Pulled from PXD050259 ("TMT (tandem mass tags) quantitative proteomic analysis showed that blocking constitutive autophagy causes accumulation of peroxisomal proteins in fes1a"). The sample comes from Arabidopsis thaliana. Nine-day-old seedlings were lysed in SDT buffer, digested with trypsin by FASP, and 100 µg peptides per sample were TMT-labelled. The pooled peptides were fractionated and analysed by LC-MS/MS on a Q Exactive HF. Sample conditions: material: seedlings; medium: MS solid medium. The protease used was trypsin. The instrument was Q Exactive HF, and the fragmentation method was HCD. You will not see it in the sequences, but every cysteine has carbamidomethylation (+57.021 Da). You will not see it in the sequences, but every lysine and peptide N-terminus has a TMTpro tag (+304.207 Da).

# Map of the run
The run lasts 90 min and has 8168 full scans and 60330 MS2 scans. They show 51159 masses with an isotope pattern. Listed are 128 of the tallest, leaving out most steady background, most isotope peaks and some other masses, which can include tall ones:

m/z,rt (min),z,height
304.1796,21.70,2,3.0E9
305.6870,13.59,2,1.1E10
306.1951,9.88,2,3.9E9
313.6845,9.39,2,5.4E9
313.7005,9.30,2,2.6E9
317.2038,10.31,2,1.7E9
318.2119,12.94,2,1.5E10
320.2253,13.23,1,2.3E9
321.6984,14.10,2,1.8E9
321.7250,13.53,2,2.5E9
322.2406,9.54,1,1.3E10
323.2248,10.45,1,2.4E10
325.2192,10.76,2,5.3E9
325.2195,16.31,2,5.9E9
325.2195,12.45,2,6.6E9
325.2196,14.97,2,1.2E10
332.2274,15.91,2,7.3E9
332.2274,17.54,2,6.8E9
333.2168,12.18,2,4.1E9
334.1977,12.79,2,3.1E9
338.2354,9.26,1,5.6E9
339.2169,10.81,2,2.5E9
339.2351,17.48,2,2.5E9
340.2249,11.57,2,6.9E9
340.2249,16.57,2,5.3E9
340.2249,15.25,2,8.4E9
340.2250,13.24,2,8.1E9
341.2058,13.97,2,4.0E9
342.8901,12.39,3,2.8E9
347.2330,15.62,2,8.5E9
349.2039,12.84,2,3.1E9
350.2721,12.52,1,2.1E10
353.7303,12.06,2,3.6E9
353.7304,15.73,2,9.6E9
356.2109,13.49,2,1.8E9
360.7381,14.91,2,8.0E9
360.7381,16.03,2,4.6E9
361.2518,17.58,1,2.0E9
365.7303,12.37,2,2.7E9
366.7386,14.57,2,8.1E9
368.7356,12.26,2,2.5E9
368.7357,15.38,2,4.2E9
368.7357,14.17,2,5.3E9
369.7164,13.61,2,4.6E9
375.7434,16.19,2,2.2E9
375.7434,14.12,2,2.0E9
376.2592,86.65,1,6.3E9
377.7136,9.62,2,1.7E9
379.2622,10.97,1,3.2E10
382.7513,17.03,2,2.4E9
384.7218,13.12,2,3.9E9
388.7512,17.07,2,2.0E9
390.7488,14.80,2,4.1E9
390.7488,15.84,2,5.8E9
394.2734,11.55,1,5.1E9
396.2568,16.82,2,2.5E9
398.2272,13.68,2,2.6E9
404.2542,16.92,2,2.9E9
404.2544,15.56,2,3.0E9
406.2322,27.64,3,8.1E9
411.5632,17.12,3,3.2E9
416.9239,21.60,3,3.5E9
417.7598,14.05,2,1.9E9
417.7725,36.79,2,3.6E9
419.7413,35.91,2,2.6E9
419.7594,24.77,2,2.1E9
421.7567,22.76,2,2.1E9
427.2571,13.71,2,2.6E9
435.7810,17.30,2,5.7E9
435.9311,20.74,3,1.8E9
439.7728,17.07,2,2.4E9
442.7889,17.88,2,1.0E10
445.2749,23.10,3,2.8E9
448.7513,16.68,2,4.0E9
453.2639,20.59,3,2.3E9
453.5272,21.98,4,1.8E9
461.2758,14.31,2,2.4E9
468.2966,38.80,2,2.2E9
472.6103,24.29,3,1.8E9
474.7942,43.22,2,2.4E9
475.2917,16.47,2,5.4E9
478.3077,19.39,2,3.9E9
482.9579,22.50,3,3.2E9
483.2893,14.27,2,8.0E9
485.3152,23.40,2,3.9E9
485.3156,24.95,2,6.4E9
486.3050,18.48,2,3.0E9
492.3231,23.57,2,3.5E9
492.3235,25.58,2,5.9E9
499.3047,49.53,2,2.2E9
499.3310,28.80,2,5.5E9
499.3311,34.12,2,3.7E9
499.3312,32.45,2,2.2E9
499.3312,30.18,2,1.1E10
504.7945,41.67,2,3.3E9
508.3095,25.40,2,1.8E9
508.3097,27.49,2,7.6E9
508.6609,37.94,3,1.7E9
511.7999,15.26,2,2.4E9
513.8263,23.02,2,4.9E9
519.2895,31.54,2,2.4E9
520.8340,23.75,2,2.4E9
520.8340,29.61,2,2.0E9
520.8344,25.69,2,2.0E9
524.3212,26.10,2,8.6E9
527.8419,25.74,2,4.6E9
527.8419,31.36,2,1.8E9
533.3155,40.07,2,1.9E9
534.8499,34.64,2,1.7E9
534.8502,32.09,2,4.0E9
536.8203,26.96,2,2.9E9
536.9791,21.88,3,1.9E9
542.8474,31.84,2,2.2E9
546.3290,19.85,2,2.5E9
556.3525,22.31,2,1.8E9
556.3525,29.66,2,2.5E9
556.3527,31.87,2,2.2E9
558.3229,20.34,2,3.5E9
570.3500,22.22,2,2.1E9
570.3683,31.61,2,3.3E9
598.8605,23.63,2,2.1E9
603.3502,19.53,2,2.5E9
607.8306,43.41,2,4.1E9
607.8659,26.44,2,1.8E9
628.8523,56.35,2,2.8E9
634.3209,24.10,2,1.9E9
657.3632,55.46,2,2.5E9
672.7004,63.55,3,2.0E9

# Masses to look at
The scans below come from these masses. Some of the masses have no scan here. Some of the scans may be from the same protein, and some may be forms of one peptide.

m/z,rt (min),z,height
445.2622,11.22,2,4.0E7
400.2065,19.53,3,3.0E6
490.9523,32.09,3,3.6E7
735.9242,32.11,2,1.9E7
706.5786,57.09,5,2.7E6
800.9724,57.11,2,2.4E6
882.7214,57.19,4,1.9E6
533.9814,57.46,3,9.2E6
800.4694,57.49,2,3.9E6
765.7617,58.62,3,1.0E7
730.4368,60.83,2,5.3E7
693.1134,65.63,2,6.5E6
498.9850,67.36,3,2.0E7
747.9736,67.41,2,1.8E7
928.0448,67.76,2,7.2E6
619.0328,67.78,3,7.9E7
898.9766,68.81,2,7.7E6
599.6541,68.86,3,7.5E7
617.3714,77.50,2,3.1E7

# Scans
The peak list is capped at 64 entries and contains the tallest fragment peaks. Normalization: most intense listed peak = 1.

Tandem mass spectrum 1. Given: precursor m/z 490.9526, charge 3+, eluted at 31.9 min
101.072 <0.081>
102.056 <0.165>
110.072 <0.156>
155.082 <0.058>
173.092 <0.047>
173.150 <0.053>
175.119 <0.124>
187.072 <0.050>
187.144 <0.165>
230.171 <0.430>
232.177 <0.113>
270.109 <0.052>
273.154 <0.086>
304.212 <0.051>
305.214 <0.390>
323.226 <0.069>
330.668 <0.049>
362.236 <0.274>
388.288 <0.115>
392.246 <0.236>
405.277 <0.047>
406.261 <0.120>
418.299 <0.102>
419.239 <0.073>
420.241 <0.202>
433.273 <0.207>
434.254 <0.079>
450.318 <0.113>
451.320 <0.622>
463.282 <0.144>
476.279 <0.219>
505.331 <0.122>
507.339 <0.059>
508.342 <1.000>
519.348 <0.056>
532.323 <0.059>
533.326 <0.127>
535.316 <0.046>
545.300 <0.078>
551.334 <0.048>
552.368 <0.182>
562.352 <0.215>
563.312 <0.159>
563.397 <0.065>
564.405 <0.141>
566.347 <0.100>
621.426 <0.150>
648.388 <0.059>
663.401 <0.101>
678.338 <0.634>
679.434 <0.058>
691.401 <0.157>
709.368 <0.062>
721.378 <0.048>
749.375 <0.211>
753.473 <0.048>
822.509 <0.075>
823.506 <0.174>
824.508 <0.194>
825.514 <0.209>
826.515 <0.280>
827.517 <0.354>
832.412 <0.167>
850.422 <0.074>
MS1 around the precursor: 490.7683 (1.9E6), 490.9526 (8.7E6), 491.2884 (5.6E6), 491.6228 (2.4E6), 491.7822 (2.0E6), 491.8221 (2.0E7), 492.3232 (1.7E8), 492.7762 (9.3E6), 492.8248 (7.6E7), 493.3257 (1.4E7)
Proposed peptides: {"GNSDATLGK": "secure, 99%"}
From: Fructose-bisphosphate aldolase 5, cytosolic (FBA5, O65581)
Peak annotations: 451.320 -> y1 | 508.342 -> y2 | 621.426 -> y3 | 362.236 -> b1 | 476.279 -> b2 | 563.312 -> b3 | 678.338 -> b4 | 749.375 -> b5 | 850.422 -> b6 | 545.300 -> b3-H2O | 832.412 -> b6-H2O | 535.316 -> a3 | 721.378 -> a5 | 305.214 -> intact tag

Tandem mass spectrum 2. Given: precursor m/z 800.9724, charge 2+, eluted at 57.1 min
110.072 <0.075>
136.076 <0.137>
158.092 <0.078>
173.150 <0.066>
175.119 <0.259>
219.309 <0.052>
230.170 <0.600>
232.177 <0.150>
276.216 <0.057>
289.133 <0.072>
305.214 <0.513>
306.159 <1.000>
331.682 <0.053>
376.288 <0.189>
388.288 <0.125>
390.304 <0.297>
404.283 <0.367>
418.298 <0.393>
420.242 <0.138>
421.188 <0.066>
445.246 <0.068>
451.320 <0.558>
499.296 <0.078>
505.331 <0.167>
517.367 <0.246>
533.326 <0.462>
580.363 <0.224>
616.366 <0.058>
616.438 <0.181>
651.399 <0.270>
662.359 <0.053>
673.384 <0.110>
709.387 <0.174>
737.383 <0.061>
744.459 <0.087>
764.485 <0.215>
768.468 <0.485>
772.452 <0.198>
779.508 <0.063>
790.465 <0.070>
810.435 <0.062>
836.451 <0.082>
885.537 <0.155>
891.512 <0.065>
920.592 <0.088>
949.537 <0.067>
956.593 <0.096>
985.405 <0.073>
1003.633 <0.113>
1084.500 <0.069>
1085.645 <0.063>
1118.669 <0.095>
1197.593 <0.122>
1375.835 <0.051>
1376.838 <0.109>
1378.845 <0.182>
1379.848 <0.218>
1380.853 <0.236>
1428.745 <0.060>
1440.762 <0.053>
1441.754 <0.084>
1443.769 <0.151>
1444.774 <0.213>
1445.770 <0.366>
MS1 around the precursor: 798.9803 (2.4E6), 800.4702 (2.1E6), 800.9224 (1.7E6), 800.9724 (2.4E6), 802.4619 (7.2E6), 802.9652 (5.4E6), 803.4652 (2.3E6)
Proposed peptides: {"IDM(+15.99)GVLAEK with an M+1 precursor": "secure, 99%"}
From: Eukaryotic translation initiation factor 3 subunit E (TIF3E1, Q9C5Z3)
Peak annotations: 451.320 -> y1 | 580.363 -> y2 | 651.399 -> y3 | 764.485 -> y4 | 418.298 -> b1 | 533.326 -> b2 | 737.383 -> b4 | 836.451 -> b5 | 949.537 -> b6 | 616.366 -> b3-CH4SO | 673.384 -> b4-CH4SO | 772.452 -> b5-CH4SO | 885.537 -> b6-CH4SO | 390.304 -> a1 | 505.331 -> a2 | 709.387 -> a4 | 768.468 -> precursor-CH4SO(2+) | 305.214 -> intact tag

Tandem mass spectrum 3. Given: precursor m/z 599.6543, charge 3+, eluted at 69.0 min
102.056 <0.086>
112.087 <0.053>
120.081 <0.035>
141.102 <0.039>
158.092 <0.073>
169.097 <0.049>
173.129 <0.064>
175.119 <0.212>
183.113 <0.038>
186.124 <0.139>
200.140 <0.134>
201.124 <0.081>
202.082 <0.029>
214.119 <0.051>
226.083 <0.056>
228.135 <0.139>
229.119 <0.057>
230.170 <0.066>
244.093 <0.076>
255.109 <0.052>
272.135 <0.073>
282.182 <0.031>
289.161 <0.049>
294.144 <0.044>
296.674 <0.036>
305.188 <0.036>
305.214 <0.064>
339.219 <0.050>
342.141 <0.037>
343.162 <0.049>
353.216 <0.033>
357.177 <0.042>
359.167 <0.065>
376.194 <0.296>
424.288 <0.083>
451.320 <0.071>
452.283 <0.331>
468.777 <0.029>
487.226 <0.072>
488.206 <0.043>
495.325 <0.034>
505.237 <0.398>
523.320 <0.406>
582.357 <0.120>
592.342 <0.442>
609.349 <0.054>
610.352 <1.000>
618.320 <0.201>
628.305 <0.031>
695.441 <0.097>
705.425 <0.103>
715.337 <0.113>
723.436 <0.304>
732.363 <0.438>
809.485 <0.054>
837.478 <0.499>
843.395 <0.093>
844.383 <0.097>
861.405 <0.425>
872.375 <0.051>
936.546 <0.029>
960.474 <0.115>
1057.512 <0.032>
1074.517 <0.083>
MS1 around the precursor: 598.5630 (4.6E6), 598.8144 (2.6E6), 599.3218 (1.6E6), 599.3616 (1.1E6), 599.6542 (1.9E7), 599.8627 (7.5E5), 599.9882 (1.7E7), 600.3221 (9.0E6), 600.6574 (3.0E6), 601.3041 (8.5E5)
Proposed peptides: {"FASINVENIESNR": "secure, 99%"}
From: Fructose-bisphosphate aldolase 5, cytosolic (FBA5, O65581)
Peak annotations: 175.119 -> y1 | 289.161 -> y2 | 376.194 -> y3 | 505.237 -> y4 | 618.320 -> y5 | 732.363 -> y6 | 861.405 -> y7 | 960.474 -> y8 | 1074.517 -> y9 | 452.283 -> b1 | 523.320 -> b2 | 610.352 -> b3 | 723.436 -> b4 | 837.478 -> b5 | 936.546 -> b6 | 158.092 -> y1-NH3 | 272.135 -> y2-NH3 | 359.167 -> y3-NH3 | 487.226 -> y4-H2O | 488.206 -> y4-NH3 | 715.337 -> y6-NH3 | 843.395 -> y7-H2O | 844.383 -> y7-NH3 | 592.342 -> b3-H2O | 705.425 -> b4-H2O | 424.288 -> a1 | 495.325 -> a2 | 582.357 -> a3 | 695.441 -> a4 | 809.485 -> a5 | 173.129 -> internal SI-CO | 183.113 -> internal SI-H2O | 186.124 -> internal NV-CO | 200.140 -> internal IN-CO | 201.124 -> internal SI | 202.082 -> internal SN | 214.119 -> internal NV | 226.083 -> internal EN-H2O | 228.135 -> internal IN | 229.119 -> internal VE | 244.093 -> internal EN | 343.162 -> internal NVE | 357.177 -> internal ENI | 102.056 -> E immonium | 112.087 -> R-NH3 immonium | 120.081 -> F immonium | 305.214 -> intact tag

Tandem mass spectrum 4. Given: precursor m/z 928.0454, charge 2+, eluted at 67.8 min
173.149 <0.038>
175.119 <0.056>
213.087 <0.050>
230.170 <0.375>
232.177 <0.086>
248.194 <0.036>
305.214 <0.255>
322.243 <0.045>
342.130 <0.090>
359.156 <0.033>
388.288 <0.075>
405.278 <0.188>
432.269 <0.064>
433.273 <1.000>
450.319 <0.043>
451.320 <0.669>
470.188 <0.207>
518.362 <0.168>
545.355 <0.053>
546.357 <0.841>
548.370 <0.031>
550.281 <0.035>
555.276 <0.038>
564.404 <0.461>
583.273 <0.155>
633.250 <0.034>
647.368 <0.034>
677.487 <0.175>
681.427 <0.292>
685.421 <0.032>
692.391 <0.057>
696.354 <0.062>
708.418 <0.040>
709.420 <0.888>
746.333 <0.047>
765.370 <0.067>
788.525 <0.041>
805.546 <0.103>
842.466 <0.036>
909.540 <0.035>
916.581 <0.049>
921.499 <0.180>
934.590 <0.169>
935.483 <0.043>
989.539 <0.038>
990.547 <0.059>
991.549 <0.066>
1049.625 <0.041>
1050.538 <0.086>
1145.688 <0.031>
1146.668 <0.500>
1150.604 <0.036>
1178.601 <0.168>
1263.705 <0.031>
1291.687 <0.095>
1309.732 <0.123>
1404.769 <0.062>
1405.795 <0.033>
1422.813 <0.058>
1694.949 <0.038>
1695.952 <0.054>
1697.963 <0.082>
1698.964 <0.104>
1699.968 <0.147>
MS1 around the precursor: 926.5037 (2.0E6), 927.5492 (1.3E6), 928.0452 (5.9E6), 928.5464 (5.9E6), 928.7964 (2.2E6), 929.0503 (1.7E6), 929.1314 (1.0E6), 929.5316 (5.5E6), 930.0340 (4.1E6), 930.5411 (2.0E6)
Proposed peptides: {"QLYPDEQILK": "secure, 99%"}
From: Eukaryotic translation initiation factor 3 subunit E (TIF3E1, Q9C5Z3)
Peak annotations: 451.320 -> y1 | 564.404 -> y2 | 677.487 -> y3 | 805.546 -> y4 | 934.590 -> y5 | 1049.625 -> y6 | 1146.668 -> y7 | 1309.732 -> y8 | 1422.813 -> y9 | 433.273 -> b1 | 546.357 -> b2 | 709.420 -> b3 | 921.499 -> b5 | 1050.538 -> b6 | 1178.601 -> b7 | 1291.687 -> b8 | 1404.769 -> b9 | 788.525 -> y4-NH3 | 916.581 -> y5-H2O | 1405.795 -> y9-NH3 | 692.391 -> b3-NH3 | 405.278 -> a1 | 518.362 -> a2 | 681.427 -> a3 | 1150.604 -> a7 | 213.087 -> internal PD | 342.130 -> internal PDE | 470.188 -> internal PDEQ | 583.273 -> internal PDEQI | 696.354 -> internal PDEQIL | 305.214 -> intact tag

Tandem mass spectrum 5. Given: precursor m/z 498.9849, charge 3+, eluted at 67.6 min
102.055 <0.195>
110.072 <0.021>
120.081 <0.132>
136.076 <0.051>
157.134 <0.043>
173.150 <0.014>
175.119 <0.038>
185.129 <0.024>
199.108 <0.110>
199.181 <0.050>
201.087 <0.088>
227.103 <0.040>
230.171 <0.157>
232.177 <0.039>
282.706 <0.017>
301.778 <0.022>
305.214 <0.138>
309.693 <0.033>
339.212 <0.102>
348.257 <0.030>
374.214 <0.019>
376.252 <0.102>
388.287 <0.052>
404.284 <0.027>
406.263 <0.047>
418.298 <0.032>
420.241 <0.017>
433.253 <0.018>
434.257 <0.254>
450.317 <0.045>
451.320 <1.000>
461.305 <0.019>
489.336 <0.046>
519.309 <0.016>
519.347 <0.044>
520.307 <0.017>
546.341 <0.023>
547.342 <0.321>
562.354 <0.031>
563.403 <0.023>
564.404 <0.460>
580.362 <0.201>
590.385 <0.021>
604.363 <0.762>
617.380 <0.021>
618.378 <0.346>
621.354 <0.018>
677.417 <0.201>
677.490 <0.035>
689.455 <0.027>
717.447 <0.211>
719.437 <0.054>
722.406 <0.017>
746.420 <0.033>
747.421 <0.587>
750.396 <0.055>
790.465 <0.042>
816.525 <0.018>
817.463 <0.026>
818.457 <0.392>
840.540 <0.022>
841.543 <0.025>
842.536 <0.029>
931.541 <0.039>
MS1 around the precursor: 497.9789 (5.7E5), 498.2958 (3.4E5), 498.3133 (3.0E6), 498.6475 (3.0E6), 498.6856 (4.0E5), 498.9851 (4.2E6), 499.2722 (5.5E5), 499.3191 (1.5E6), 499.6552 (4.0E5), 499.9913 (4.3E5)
Proposed peptides: {"EIAEAIIK": "secure, 99%"}
From: Probable enoyl-CoA hydratase 1, peroxisomal (ECHIA, Q6NL24)
Peak annotations: 451.320 -> y1 | 564.404 -> y2 | 282.706 -> y2(2+) | 677.490 -> y3 | 434.257 -> b1 | 547.342 -> b2 | 618.378 -> b3 | 747.421 -> b4 | 818.457 -> b5 | 931.541 -> b6 | 406.263 -> a1 | 519.347 -> a2 | 590.385 -> a3 | 790.465 -> a5 | 157.134 -> internal IA-CO | 185.129 -> internal IA | 201.087 -> internal AE | 102.055 -> E immonium | 305.214 -> intact tag

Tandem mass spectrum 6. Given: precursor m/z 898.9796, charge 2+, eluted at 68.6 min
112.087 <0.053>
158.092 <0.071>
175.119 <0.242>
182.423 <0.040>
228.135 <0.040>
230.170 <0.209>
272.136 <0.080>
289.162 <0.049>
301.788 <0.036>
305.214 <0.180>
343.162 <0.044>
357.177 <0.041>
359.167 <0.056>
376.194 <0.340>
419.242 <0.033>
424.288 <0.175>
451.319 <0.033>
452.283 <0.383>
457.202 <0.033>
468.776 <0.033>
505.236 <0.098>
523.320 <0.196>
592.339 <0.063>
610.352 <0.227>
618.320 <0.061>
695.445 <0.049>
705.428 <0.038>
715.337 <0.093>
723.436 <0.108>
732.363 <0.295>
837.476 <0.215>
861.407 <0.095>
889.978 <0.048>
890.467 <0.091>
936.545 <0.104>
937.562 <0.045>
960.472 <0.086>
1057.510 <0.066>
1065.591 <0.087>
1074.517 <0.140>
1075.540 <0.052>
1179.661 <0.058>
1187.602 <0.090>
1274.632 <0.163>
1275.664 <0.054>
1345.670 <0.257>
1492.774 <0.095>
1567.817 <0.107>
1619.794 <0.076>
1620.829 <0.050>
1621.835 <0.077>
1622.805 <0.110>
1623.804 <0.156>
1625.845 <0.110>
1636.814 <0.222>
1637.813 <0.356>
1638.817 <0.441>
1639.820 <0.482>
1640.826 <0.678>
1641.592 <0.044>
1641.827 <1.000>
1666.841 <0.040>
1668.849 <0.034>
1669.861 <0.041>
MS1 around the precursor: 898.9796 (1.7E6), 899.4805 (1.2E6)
The same neutral mass as scan 3, at another charge and at about the same time. Shared peaks include that scan's y2, y3, y4, y5, y6, y7, y8 and y9.
Proposed peptides: {"FASINVENIESNR": "secure, 99%"}
From: Fructose-bisphosphate aldolase 5, cytosolic (FBA5, O65581)
Peak annotations: 175.119 -> y1 | 289.162 -> y2 | 376.194 -> y3 | 505.236 -> y4 | 618.320 -> y5 | 732.363 -> y6 | 861.407 -> y7 | 960.472 -> y8 | 1074.517 -> y9 | 1187.602 -> y10 | 1274.632 -> y11 | 1345.670 -> y12 | 452.283 -> b1 | 523.320 -> b2 | 610.352 -> b3 | 723.436 -> b4 | 837.476 -> b5 | 936.545 -> b6 | 1065.591 -> b7 | 158.092 -> y1-NH3 | 272.136 -> y2-NH3 | 359.167 -> y3-NH3 | 715.337 -> y6-NH3 | 592.339 -> b3-H2O | 705.428 -> b4-H2O | 424.288 -> a1 | 695.445 -> a4 | 889.978 -> precursor-H2O(2+) | 890.467 -> precursor-NH3(2+) | 228.135 -> internal IN | 343.162 -> internal NVE | 357.177 -> internal ENI | 457.202 -> internal NVEN | 112.087 -> R-NH3 immonium | 305.214 -> intact tag

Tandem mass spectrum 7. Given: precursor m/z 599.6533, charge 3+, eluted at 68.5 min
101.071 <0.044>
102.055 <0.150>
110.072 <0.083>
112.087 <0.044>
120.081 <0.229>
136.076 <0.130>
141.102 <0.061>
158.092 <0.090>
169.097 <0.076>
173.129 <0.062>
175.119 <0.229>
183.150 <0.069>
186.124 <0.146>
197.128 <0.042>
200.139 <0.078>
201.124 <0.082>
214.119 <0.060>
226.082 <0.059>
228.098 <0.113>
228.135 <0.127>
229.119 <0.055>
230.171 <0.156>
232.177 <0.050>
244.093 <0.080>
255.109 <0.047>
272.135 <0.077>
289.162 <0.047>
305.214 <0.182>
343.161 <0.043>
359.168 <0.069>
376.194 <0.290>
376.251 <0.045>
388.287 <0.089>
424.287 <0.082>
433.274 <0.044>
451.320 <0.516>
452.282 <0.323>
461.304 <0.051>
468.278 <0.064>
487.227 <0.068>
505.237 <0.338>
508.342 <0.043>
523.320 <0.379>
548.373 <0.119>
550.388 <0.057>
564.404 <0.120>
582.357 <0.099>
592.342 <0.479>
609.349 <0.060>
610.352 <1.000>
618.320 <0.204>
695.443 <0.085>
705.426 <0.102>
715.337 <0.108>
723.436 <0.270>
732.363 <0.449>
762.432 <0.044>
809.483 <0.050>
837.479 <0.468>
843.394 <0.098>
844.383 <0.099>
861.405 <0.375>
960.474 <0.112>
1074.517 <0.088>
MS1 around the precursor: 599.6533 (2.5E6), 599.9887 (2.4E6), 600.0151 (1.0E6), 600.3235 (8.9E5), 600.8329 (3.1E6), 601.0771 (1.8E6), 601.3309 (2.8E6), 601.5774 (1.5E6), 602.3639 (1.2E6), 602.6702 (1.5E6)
Same precursor as scan 3. Shared peaks include scan 3's y2, y3, y4, y5, y6, y7, y8 and y9.
Proposed peptides: {"FASINVENIESNR": "secure, 99%"}
From: Fructose-bisphosphate aldolase 5, cytosolic (FBA5, O65581)
Peak annotations: 175.119 -> y1 | 289.162 -> y2 | 376.194 -> y3 | 505.237 -> y4 | 618.320 -> y5 | 732.363 -> y6 | 861.405 -> y7 | 960.474 -> y8 | 1074.517 -> y9 | 452.282 -> b1 | 523.320 -> b2 | 610.352 -> b3 | 723.436 -> b4 | 837.479 -> b5 | 158.092 -> y1-NH3 | 272.135 -> y2-NH3 | 359.168 -> y3-NH3 | 487.227 -> y4-H2O | 715.337 -> y6-NH3 | 843.394 -> y7-H2O | 844.383 -> y7-NH3 | 592.342 -> b3-H2O | 705.426 -> b4-H2O | 424.287 -> a1 | 582.357 -> a3 | 695.443 -> a4 | 809.483 -> a5 | 173.129 -> internal SI-CO | 186.124 -> internal NV-CO | 200.139 -> internal IN-CO | 201.124 -> internal SI | 214.119 -> internal NV | 226.082 -> internal EN-H2O | 228.135 -> internal IN | 229.119 -> internal VE | 244.093 -> internal EN | 343.161 -> internal NVE | 102.055 -> E immonium | 112.087 -> R-NH3 immonium | 120.081 -> F immonium | 305.214 -> intact tag

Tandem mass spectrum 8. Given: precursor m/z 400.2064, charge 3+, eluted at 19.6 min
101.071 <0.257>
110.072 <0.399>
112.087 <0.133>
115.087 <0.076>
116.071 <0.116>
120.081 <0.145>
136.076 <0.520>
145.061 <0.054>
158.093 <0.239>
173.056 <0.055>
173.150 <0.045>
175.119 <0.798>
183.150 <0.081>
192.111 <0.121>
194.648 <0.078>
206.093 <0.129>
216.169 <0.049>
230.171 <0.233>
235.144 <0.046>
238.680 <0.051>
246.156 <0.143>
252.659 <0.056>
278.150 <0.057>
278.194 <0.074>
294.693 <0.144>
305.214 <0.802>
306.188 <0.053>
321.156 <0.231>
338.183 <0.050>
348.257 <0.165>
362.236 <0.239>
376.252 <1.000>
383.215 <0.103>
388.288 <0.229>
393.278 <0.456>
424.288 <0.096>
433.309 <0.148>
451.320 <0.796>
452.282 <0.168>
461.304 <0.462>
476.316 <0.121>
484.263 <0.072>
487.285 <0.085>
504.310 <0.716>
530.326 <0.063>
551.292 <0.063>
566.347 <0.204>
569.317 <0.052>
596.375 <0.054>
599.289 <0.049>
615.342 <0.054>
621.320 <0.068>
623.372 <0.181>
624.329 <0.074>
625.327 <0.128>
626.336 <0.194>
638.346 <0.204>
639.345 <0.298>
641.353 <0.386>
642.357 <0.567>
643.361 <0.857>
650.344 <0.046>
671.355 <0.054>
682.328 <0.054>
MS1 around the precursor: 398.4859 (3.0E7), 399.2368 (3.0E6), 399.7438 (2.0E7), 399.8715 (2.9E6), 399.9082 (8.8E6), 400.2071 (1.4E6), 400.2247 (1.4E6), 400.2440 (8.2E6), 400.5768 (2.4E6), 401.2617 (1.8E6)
Proposed peptides: {"FM(+15.99)DTHAR with an M+1 precursor": "secure, 99%"}
From: Probable enoyl-CoA hydratase 1, peroxisomal (ECHIA, Q6NL24)
Peak annotations: 175.119 -> y1 | 246.156 -> y2 | 383.215 -> y3 | 192.111 -> y3(2+) | 484.263 -> y4 | 599.289 -> y5 | 452.282 -> b1 | 158.093 -> y1-NH3 | 682.328 -> y6-CH4SO | 650.344 -> b3-CH4SO | 424.288 -> a1 | 110.072 -> H immonium | 112.087 -> R-NH3 immonium | 120.081 -> F immonium | 305.214 -> intact tag

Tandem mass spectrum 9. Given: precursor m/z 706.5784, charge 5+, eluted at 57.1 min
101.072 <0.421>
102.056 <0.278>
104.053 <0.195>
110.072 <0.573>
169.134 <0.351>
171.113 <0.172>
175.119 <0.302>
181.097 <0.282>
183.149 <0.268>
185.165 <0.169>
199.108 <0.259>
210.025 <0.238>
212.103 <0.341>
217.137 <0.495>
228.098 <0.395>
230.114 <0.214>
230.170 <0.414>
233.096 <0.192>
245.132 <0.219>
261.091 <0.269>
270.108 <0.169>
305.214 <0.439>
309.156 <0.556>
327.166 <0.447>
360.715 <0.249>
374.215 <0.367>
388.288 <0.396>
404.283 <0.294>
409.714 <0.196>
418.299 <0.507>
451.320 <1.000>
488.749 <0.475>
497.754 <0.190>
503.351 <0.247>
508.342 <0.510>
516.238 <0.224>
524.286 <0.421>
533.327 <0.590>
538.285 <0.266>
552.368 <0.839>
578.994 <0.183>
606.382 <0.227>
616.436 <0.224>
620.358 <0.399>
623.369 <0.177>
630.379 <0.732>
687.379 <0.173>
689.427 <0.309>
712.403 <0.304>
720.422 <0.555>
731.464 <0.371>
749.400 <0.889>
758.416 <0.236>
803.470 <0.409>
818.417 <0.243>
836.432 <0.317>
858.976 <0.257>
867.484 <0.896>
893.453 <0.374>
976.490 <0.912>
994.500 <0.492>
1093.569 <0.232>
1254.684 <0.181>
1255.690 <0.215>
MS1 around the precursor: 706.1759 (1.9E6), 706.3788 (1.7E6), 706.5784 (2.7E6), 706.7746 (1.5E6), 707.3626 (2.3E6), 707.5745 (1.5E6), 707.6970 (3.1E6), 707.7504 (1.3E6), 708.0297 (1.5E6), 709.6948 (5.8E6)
Proposed peptides: {"IDSESGTVIMEPTQPNVHEQLINHTK with an M+3 precursor": "secure, 98%"}
From: Eukaryotic translation initiation factor 3 subunit E (TIF3E1, Q9C5Z3)
Peak annotations: 451.320 -> y1 | 552.368 -> y2 | 689.427 -> y3 | 803.470 -> y4 | 712.403 -> y9(2+) | 867.484 -> y12(2+) | 687.379 -> y15(3+) | 418.299 -> b1 | 533.327 -> b2 | 620.358 -> b3 | 749.400 -> b4 | 836.432 -> b5 | 893.453 -> b6 | 994.500 -> b7 | 1093.569 -> b8 | 858.976 -> y12-NH3(2+) | 818.417 -> b5-H2O | 976.490 -> b7-H2O | 171.113 -> internal PT-CO | 181.097 -> internal PT-H2O | 199.108 -> internal PT | 212.103 -> internal PN | 217.137 -> internal IM-CO | 230.114 -> internal TQ | 233.096 -> internal ME-CO | 245.132 -> internal IM | 261.091 -> internal ME | 309.156 -> internal PTQ-H2O | 327.166 -> internal PTQ | 101.072 -> Q immonium | 102.056 -> E immonium | 104.053 -> M immonium | 110.072 -> H immonium | 305.214 -> intact tag

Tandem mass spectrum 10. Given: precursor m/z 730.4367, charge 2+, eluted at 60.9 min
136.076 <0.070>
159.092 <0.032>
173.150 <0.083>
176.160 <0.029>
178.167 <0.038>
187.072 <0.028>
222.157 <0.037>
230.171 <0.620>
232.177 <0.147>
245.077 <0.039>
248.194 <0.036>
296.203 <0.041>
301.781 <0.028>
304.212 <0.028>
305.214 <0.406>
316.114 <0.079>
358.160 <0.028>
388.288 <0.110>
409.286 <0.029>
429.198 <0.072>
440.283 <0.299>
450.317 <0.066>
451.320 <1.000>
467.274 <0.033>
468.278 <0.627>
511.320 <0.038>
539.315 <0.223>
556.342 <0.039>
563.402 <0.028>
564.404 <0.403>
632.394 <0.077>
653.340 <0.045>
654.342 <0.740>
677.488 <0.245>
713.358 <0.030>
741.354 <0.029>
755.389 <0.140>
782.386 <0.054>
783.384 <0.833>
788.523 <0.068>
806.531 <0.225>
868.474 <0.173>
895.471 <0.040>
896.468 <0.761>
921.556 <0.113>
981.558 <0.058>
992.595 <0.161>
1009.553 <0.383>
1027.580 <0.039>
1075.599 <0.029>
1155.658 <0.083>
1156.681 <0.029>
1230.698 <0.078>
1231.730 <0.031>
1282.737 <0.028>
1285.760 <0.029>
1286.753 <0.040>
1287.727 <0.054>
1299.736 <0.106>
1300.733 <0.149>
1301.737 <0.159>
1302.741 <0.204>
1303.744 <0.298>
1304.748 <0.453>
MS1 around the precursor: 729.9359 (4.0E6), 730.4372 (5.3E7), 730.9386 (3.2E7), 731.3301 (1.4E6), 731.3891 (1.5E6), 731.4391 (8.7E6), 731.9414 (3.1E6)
Proposed peptides: {"YADELIK": "favoured, 80%", "YADEILK": "outside chance, 20%"}
Mass alone cannot separate the I and L versions.
From: Fructose-bisphosphate aldolase 5, cytosolic (FBA5, O65581) (or a close relative)
Peak annotations for the leading candidate: 451.320 -> y1 | 564.404 -> y2 | 677.488 -> y3 | 806.531 -> y4 | 921.556 -> y5 | 992.595 -> y6 | 468.278 -> b1 | 539.315 -> b2 | 654.342 -> b3 | 783.384 -> b4 | 896.468 -> b5 | 1009.553 -> b6 | 788.523 -> y4-H2O | 440.283 -> a1 | 511.320 -> a2 | 755.389 -> a4 | 868.474 -> a5 | 981.558 -> a6 | 187.072 -> internal AD | 245.077 -> internal DE | 316.114 -> internal ADE | 358.160 -> internal DEL | 429.198 -> internal ADEL | 136.076 -> Y immonium | 305.214 -> intact tag

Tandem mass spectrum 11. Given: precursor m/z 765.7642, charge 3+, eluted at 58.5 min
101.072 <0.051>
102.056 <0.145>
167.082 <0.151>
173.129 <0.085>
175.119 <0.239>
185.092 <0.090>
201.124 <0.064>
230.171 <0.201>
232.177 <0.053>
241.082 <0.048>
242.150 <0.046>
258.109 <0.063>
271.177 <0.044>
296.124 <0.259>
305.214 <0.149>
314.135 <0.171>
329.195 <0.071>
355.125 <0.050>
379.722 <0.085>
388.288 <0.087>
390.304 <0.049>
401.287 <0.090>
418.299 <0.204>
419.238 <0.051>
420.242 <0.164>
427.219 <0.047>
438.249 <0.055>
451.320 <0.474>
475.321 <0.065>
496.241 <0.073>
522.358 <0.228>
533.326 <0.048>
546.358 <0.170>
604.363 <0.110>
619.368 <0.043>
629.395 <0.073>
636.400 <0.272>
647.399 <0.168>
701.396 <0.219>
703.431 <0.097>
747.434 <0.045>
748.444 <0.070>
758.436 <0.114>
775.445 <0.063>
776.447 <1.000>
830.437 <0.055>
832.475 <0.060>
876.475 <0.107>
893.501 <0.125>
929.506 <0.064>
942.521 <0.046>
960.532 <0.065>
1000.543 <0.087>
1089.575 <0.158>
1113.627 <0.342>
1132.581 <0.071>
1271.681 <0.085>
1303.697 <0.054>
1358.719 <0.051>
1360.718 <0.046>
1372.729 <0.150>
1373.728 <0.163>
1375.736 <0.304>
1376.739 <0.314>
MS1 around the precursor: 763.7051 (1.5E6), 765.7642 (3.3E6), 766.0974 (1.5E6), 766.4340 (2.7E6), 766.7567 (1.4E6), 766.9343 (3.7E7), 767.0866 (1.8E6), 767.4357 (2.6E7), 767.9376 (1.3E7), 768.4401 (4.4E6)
Proposed peptides: {"IGATEPSELSIQENAK": "secure, 99%"}
From: Fructose-bisphosphate aldolase 5, cytosolic (FBA5, O65581)
Peak annotations: 451.320 -> y1 | 522.358 -> y2 | 636.400 -> y3 | 893.501 -> y5 | 418.299 -> b1 | 475.321 -> b2 | 546.358 -> b3 | 647.399 -> b4 | 776.447 -> b5 | 960.532 -> b7 | 1089.575 -> b8 | 619.368 -> y3-NH3 | 747.434 -> y4-H2O | 876.475 -> y5-NH3 | 438.249 -> y5-H2O(2+) | 629.395 -> b4-H2O | 758.436 -> b5-H2O | 942.521 -> b7-H2O | 1271.681 -> b10-H2O | 390.304 -> a1 | 167.082 -> internal PS-H2O | 173.129 -> internal LS-CO | 185.092 -> internal PS | 201.124 -> internal LS | 242.150 -> internal IQ | 258.109 -> internal QE | 296.124 -> internal EPS-H2O | 314.135 -> internal EPS | 427.219 -> internal PSEL | 101.072 -> Q immonium | 102.056 -> E immonium | 305.214 -> intact tag

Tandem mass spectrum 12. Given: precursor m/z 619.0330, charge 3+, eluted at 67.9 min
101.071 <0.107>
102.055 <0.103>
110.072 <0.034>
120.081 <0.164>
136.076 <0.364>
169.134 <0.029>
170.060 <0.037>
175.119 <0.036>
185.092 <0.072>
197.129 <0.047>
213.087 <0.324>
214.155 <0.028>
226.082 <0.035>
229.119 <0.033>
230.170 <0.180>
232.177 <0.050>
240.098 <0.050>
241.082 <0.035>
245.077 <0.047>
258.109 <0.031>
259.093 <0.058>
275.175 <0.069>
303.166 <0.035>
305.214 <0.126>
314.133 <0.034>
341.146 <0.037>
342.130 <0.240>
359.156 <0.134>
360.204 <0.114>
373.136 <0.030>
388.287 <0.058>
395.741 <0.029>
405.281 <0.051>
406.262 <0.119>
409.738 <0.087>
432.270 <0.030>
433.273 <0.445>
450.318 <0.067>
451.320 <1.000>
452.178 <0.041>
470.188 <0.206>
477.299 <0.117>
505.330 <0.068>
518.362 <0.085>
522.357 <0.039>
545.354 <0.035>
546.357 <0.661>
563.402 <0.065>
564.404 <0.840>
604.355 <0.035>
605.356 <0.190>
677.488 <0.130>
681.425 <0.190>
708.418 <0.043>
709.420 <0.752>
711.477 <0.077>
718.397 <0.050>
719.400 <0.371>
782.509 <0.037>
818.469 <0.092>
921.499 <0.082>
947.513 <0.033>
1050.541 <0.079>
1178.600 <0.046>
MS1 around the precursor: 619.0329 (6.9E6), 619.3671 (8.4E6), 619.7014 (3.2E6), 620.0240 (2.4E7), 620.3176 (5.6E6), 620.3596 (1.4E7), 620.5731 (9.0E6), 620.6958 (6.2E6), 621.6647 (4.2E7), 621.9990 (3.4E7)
Same neutral mass as scan 4, at another charge and at about the same time. Recurring here: scan 4's b2, b3, b5, b6, b7, y1, y2 and y3.
Proposed peptides: {"QLYPDEQILK": "secure, 99%"}
From: Eukaryotic translation initiation factor 3 subunit E (TIF3E1, Q9C5Z3)
Peak annotations: 451.320 -> y1 | 564.404 -> y2 | 677.488 -> y3 | 433.273 -> b1 | 546.357 -> b2 | 709.420 -> b3 | 921.499 -> b5 | 1050.541 -> b6 | 1178.600 -> b7 | 405.281 -> a1 | 518.362 -> a2 | 681.425 -> a3 | 185.092 -> internal PD-CO | 213.087 -> internal PD | 240.098 -> internal EQ-H2O | 245.077 -> internal DE | 258.109 -> internal EQ | 342.130 -> internal PDE | 373.136 -> internal DEQ | 470.188 -> internal PDEQ | 101.071 -> Q immonium | 102.055 -> E immonium | 136.076 -> Y immonium | 305.214 -> intact tag
Likely co-fragmented peptide: TAQNVEEAFIK (3+, m/z 620.02): 477.299 -> b2 | 605.356 -> b3 | 719.400 -> b4 | 782.509 -> y4 | 818.469 -> b5 | 947.513 -> b6

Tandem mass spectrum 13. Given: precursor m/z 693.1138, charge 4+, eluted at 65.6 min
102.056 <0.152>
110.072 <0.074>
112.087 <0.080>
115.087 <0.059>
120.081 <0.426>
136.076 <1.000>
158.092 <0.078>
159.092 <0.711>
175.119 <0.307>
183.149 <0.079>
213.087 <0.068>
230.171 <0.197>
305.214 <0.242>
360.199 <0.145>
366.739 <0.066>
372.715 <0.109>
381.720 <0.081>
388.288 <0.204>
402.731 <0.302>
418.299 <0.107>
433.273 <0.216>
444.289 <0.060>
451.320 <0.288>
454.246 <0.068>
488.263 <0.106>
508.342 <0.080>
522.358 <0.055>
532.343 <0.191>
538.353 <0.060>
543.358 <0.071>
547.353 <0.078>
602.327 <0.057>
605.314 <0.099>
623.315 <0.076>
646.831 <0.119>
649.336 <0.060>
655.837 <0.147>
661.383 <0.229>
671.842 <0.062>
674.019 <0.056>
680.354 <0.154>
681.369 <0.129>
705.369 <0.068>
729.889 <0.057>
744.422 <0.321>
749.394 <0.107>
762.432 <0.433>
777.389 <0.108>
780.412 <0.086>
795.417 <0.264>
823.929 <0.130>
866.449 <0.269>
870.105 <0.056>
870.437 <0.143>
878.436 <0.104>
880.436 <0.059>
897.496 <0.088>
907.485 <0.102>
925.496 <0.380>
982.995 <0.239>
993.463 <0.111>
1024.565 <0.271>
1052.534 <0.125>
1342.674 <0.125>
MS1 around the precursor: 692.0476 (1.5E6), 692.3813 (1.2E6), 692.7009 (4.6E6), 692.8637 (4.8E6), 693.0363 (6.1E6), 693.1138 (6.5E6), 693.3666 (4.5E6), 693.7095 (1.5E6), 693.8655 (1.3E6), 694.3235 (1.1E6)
Proposed peptides: {"RVEDGNFSTVPLRDEFLENAR with an M+1 precursor": "secure, 99%"}
From: Eukaryotic translation initiation factor 3 subunit E (TIF3E1, Q9C5Z3)
Peak annotations: 175.119 -> y1 | 360.199 -> y3 | 602.327 -> y5 | 749.394 -> y6 | 878.436 -> y7 | 993.463 -> y8 | 680.354 -> y11(2+) | 729.889 -> y12(2+) | 780.412 -> y13(2+) | 823.929 -> y14(2+) | 982.995 -> y17(2+) | 402.731 -> b4(2+) | 488.263 -> b6(2+) | 605.314 -> b8(2+) | 655.837 -> b9(2+) | 705.369 -> b10(2+) | 674.019 -> b15(3+) | 158.092 -> y1-NH3 | 623.315 -> y10-NH3(2+) | 1342.674 -> y11-NH3 | 671.842 -> y11-NH3(2+) | 543.358 -> b2-NH3 | 646.831 -> b9-H2O(2+) | 102.056 -> E immonium | 112.087 -> R-NH3 immonium | 120.081 -> F immonium | 305.214 -> intact tag

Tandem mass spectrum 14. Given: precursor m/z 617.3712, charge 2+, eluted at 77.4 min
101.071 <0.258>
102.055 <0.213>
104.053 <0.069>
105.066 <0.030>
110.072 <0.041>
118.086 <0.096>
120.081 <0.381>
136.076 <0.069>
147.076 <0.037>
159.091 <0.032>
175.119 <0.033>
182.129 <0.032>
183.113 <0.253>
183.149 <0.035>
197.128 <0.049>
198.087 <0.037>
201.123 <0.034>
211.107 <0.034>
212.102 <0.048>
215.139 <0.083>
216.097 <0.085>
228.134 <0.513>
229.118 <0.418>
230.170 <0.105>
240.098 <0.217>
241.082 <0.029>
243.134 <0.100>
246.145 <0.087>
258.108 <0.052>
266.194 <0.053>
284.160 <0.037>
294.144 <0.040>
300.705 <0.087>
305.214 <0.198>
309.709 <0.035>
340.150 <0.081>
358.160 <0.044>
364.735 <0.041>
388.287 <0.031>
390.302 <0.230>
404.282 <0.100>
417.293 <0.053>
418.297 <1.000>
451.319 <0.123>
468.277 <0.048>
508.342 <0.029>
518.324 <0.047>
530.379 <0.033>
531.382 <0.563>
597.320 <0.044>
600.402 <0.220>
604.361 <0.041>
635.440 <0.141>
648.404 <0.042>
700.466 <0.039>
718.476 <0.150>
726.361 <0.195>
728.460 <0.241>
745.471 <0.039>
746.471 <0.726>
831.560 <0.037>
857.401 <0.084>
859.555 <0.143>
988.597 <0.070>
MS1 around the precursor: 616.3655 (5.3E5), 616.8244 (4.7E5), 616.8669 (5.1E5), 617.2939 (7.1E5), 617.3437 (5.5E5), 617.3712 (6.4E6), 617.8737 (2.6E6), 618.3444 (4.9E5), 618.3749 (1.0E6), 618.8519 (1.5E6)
Proposed peptides: {"IISQLEQV": "secure, 99%"}
From: Acetylornithine deacetylase (At4g17830, Q9C5C4)
Peak annotations: 118.086 -> y1 | 246.145 -> y2 | 418.297 -> b1 | 531.382 -> b2 | 746.471 -> b4 | 859.555 -> b5 | 988.597 -> b6 | 228.134 -> y2-H2O | 229.118 -> y2-NH3 | 358.160 -> y3-NH3 | 600.402 -> b3-H2O | 728.460 -> b4-H2O | 390.302 -> a1 | 718.476 -> a4 | 831.560 -> a5 | 183.113 -> internal IS-H2O | 198.087 -> internal SQ-H2O | 201.123 -> internal IS | 215.139 -> internal LE-CO | 216.097 -> internal SQ | 240.098 -> internal EQ-H2O | 243.134 -> internal LE | 258.108 -> internal EQ | 101.071 -> Q immonium | 102.055 -> E immonium | 305.214 -> intact tag

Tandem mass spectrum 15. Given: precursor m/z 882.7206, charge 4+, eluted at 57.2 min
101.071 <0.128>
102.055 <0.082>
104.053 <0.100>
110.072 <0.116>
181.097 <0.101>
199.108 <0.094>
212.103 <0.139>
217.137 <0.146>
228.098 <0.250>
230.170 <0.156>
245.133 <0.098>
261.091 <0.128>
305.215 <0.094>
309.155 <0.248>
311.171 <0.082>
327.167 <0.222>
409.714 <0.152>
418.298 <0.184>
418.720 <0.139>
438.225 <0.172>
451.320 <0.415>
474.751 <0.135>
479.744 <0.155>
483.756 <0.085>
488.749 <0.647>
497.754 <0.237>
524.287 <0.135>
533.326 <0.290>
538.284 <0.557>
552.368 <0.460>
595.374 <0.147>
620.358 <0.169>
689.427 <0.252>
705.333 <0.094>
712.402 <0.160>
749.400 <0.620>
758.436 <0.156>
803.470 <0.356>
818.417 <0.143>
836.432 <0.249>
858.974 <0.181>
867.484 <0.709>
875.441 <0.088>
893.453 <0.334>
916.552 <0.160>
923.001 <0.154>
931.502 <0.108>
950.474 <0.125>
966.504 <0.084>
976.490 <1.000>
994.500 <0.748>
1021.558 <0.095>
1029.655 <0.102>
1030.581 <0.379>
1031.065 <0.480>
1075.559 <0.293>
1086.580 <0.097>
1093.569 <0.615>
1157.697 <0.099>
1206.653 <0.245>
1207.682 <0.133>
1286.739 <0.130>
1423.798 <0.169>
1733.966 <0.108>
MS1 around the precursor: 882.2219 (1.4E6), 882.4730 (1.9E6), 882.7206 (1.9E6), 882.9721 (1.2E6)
Proposed peptides: {"IDSESGTVIMEPTQPNVHEQLINHTK with an M+2 precursor": "secure, 98%"}
From: Eukaryotic translation initiation factor 3 subunit E (TIF3E1, Q9C5Z3)
Peak annotations: 451.320 -> y1 | 552.368 -> y2 | 689.427 -> y3 | 803.470 -> y4 | 916.552 -> y5 | 1157.697 -> y7 | 1286.739 -> y8 | 1423.798 -> y9 | 712.402 -> y9(2+) | 1733.966 -> y12 | 867.484 -> y12(2+) | 418.298 -> b1 | 533.326 -> b2 | 620.358 -> b3 | 749.400 -> b4 | 836.432 -> b5 | 893.453 -> b6 | 994.500 -> b7 | 1093.569 -> b8 | 1206.653 -> b9 | 858.974 -> y12-NH3(2+) | 923.001 -> y13-NH3(2+) | 1021.558 -> y15-H2O(2+) | 1086.580 -> y16-NH3(2+) | 818.417 -> b5-H2O | 875.441 -> b6-H2O | 976.490 -> b7-H2O | 1075.559 -> b8-H2O | 966.504 -> a7 | 181.097 -> internal PT-H2O | 199.108 -> internal PT | 212.103 -> internal PN | 217.137 -> internal IM-CO | 245.133 -> internal IM | 261.091 -> internal ME | 309.155 -> internal PTQ-H2O | 311.171 -> internal PNV | 327.167 -> internal PTQ | 705.333 -> internal PNVHEQ | 101.071 -> Q immonium | 102.055 -> E immonium | 104.053 -> M immonium | 110.072 -> H immonium | 305.215 -> intact tag

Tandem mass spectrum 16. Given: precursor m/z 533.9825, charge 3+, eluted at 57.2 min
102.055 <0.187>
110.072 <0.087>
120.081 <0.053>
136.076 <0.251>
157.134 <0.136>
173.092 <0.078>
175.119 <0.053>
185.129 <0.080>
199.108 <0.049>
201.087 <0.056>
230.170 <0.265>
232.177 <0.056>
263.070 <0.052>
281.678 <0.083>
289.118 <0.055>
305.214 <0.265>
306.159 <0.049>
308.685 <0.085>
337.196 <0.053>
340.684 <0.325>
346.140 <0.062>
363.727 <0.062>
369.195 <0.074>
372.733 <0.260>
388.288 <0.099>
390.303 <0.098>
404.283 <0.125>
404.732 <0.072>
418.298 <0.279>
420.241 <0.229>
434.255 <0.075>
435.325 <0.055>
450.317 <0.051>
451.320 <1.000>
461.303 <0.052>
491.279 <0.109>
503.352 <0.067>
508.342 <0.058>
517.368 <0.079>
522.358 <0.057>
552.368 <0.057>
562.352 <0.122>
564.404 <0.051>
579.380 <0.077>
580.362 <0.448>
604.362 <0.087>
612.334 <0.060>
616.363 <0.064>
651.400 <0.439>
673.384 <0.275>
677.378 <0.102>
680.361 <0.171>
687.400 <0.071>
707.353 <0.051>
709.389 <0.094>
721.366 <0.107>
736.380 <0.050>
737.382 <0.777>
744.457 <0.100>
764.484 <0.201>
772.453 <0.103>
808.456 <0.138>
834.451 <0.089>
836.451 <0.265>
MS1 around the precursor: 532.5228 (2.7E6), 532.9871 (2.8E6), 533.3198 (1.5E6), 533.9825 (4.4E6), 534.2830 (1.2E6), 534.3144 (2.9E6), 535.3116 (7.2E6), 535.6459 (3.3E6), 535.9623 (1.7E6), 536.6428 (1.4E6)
Proposed peptides: {"IDM(+15.99)GVLAEK": "secure, 99%"}
From: Eukaryotic translation initiation factor 3 subunit E (TIF3E1, Q9C5Z3)
Peak annotations: 451.320 -> y1 | 580.362 -> y2 | 651.400 -> y3 | 764.484 -> y4 | 418.298 -> b1 | 680.361 -> b3 | 737.382 -> b4 | 836.451 -> b5 | 562.352 -> y2-H2O | 281.678 -> y2-H2O(2+) | 616.363 -> b3-CH4SO | 673.384 -> b4-CH4SO | 772.453 -> b5-CH4SO | 390.303 -> a1 | 709.389 -> a4 | 808.456 -> a5 | 157.134 -> internal LA-CO | 173.092 -> internal AE-CO | 185.129 -> internal LA | 201.087 -> internal AE | 263.070 -> internal DM(+15.99) | 102.055 -> E immonium | 305.214 -> intact tag

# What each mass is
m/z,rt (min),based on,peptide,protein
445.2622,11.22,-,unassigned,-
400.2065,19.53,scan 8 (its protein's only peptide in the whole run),FM(+15.99)DTHAR with an M+1 precursor,ECHIA (rests on one peptide)
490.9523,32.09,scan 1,GNSDATLGK,FBA5
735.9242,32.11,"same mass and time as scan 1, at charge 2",GNSDATLGK,FBA5
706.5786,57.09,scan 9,IDSESGTVIMEPTQPNVHEQLINHTK with an M+3 precursor,TIF3E1
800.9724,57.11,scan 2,IDM(+15.99)GVLAEK with an M+1 precursor,TIF3E1
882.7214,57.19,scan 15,IDSESGTVIMEPTQPNVHEQLINHTK with an M+2 precursor,TIF3E1
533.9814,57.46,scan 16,IDM(+15.99)GVLAEK,TIF3E1
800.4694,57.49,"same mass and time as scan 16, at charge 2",IDM(+15.99)GVLAEK,TIF3E1
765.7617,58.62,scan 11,IGATEPSELSIQENAK,FBA5
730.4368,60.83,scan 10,YADELIK (I or L uncertain),FBA5 (or a close relative)
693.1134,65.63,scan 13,RVEDGNFSTVPLRDEFLENAR with an M+1 precursor,TIF3E1
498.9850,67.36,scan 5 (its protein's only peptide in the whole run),EIAEAIIK,ECHIA (rests on one peptide)
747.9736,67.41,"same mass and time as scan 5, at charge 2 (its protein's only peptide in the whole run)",EIAEAIIK,ECHIA (rests on one peptide)
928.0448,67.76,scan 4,QLYPDEQILK,TIF3E1
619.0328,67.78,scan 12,QLYPDEQILK,TIF3E1
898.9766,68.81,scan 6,FASINVENIESNR,FBA5
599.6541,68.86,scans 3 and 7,FASINVENIESNR,FBA5
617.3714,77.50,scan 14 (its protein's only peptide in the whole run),IISQLEQV,At4g17830 (rests on one peptide)

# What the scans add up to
- Scans 1, 3, 6, 7, 10 and 11: 4 peptides of Fructose-bisphosphate aldolase 5, cytosolic (FBA5, O65581). These scans cover residues 8-14, 40-52, 149-164 and 328-336 of its 358 residues. 1 of the peptides could also come from a close relative.
- Scans 2, 4, 9, 12, 13, 15 and 16: 4 peptides of Eukaryotic translation initiation factor 3 subunit E (TIF3E1, Q9C5Z3). These scans cover residues 34-43, 326-346, 360-368 and 393-418 of its 441 residues.
- Scans 5 and 8: 2 peptides of Probable enoyl-CoA hydratase 1, peroxisomal (ECHIA, Q6NL24). These scans cover residues 131-137 and 195-202 of its 265 residues.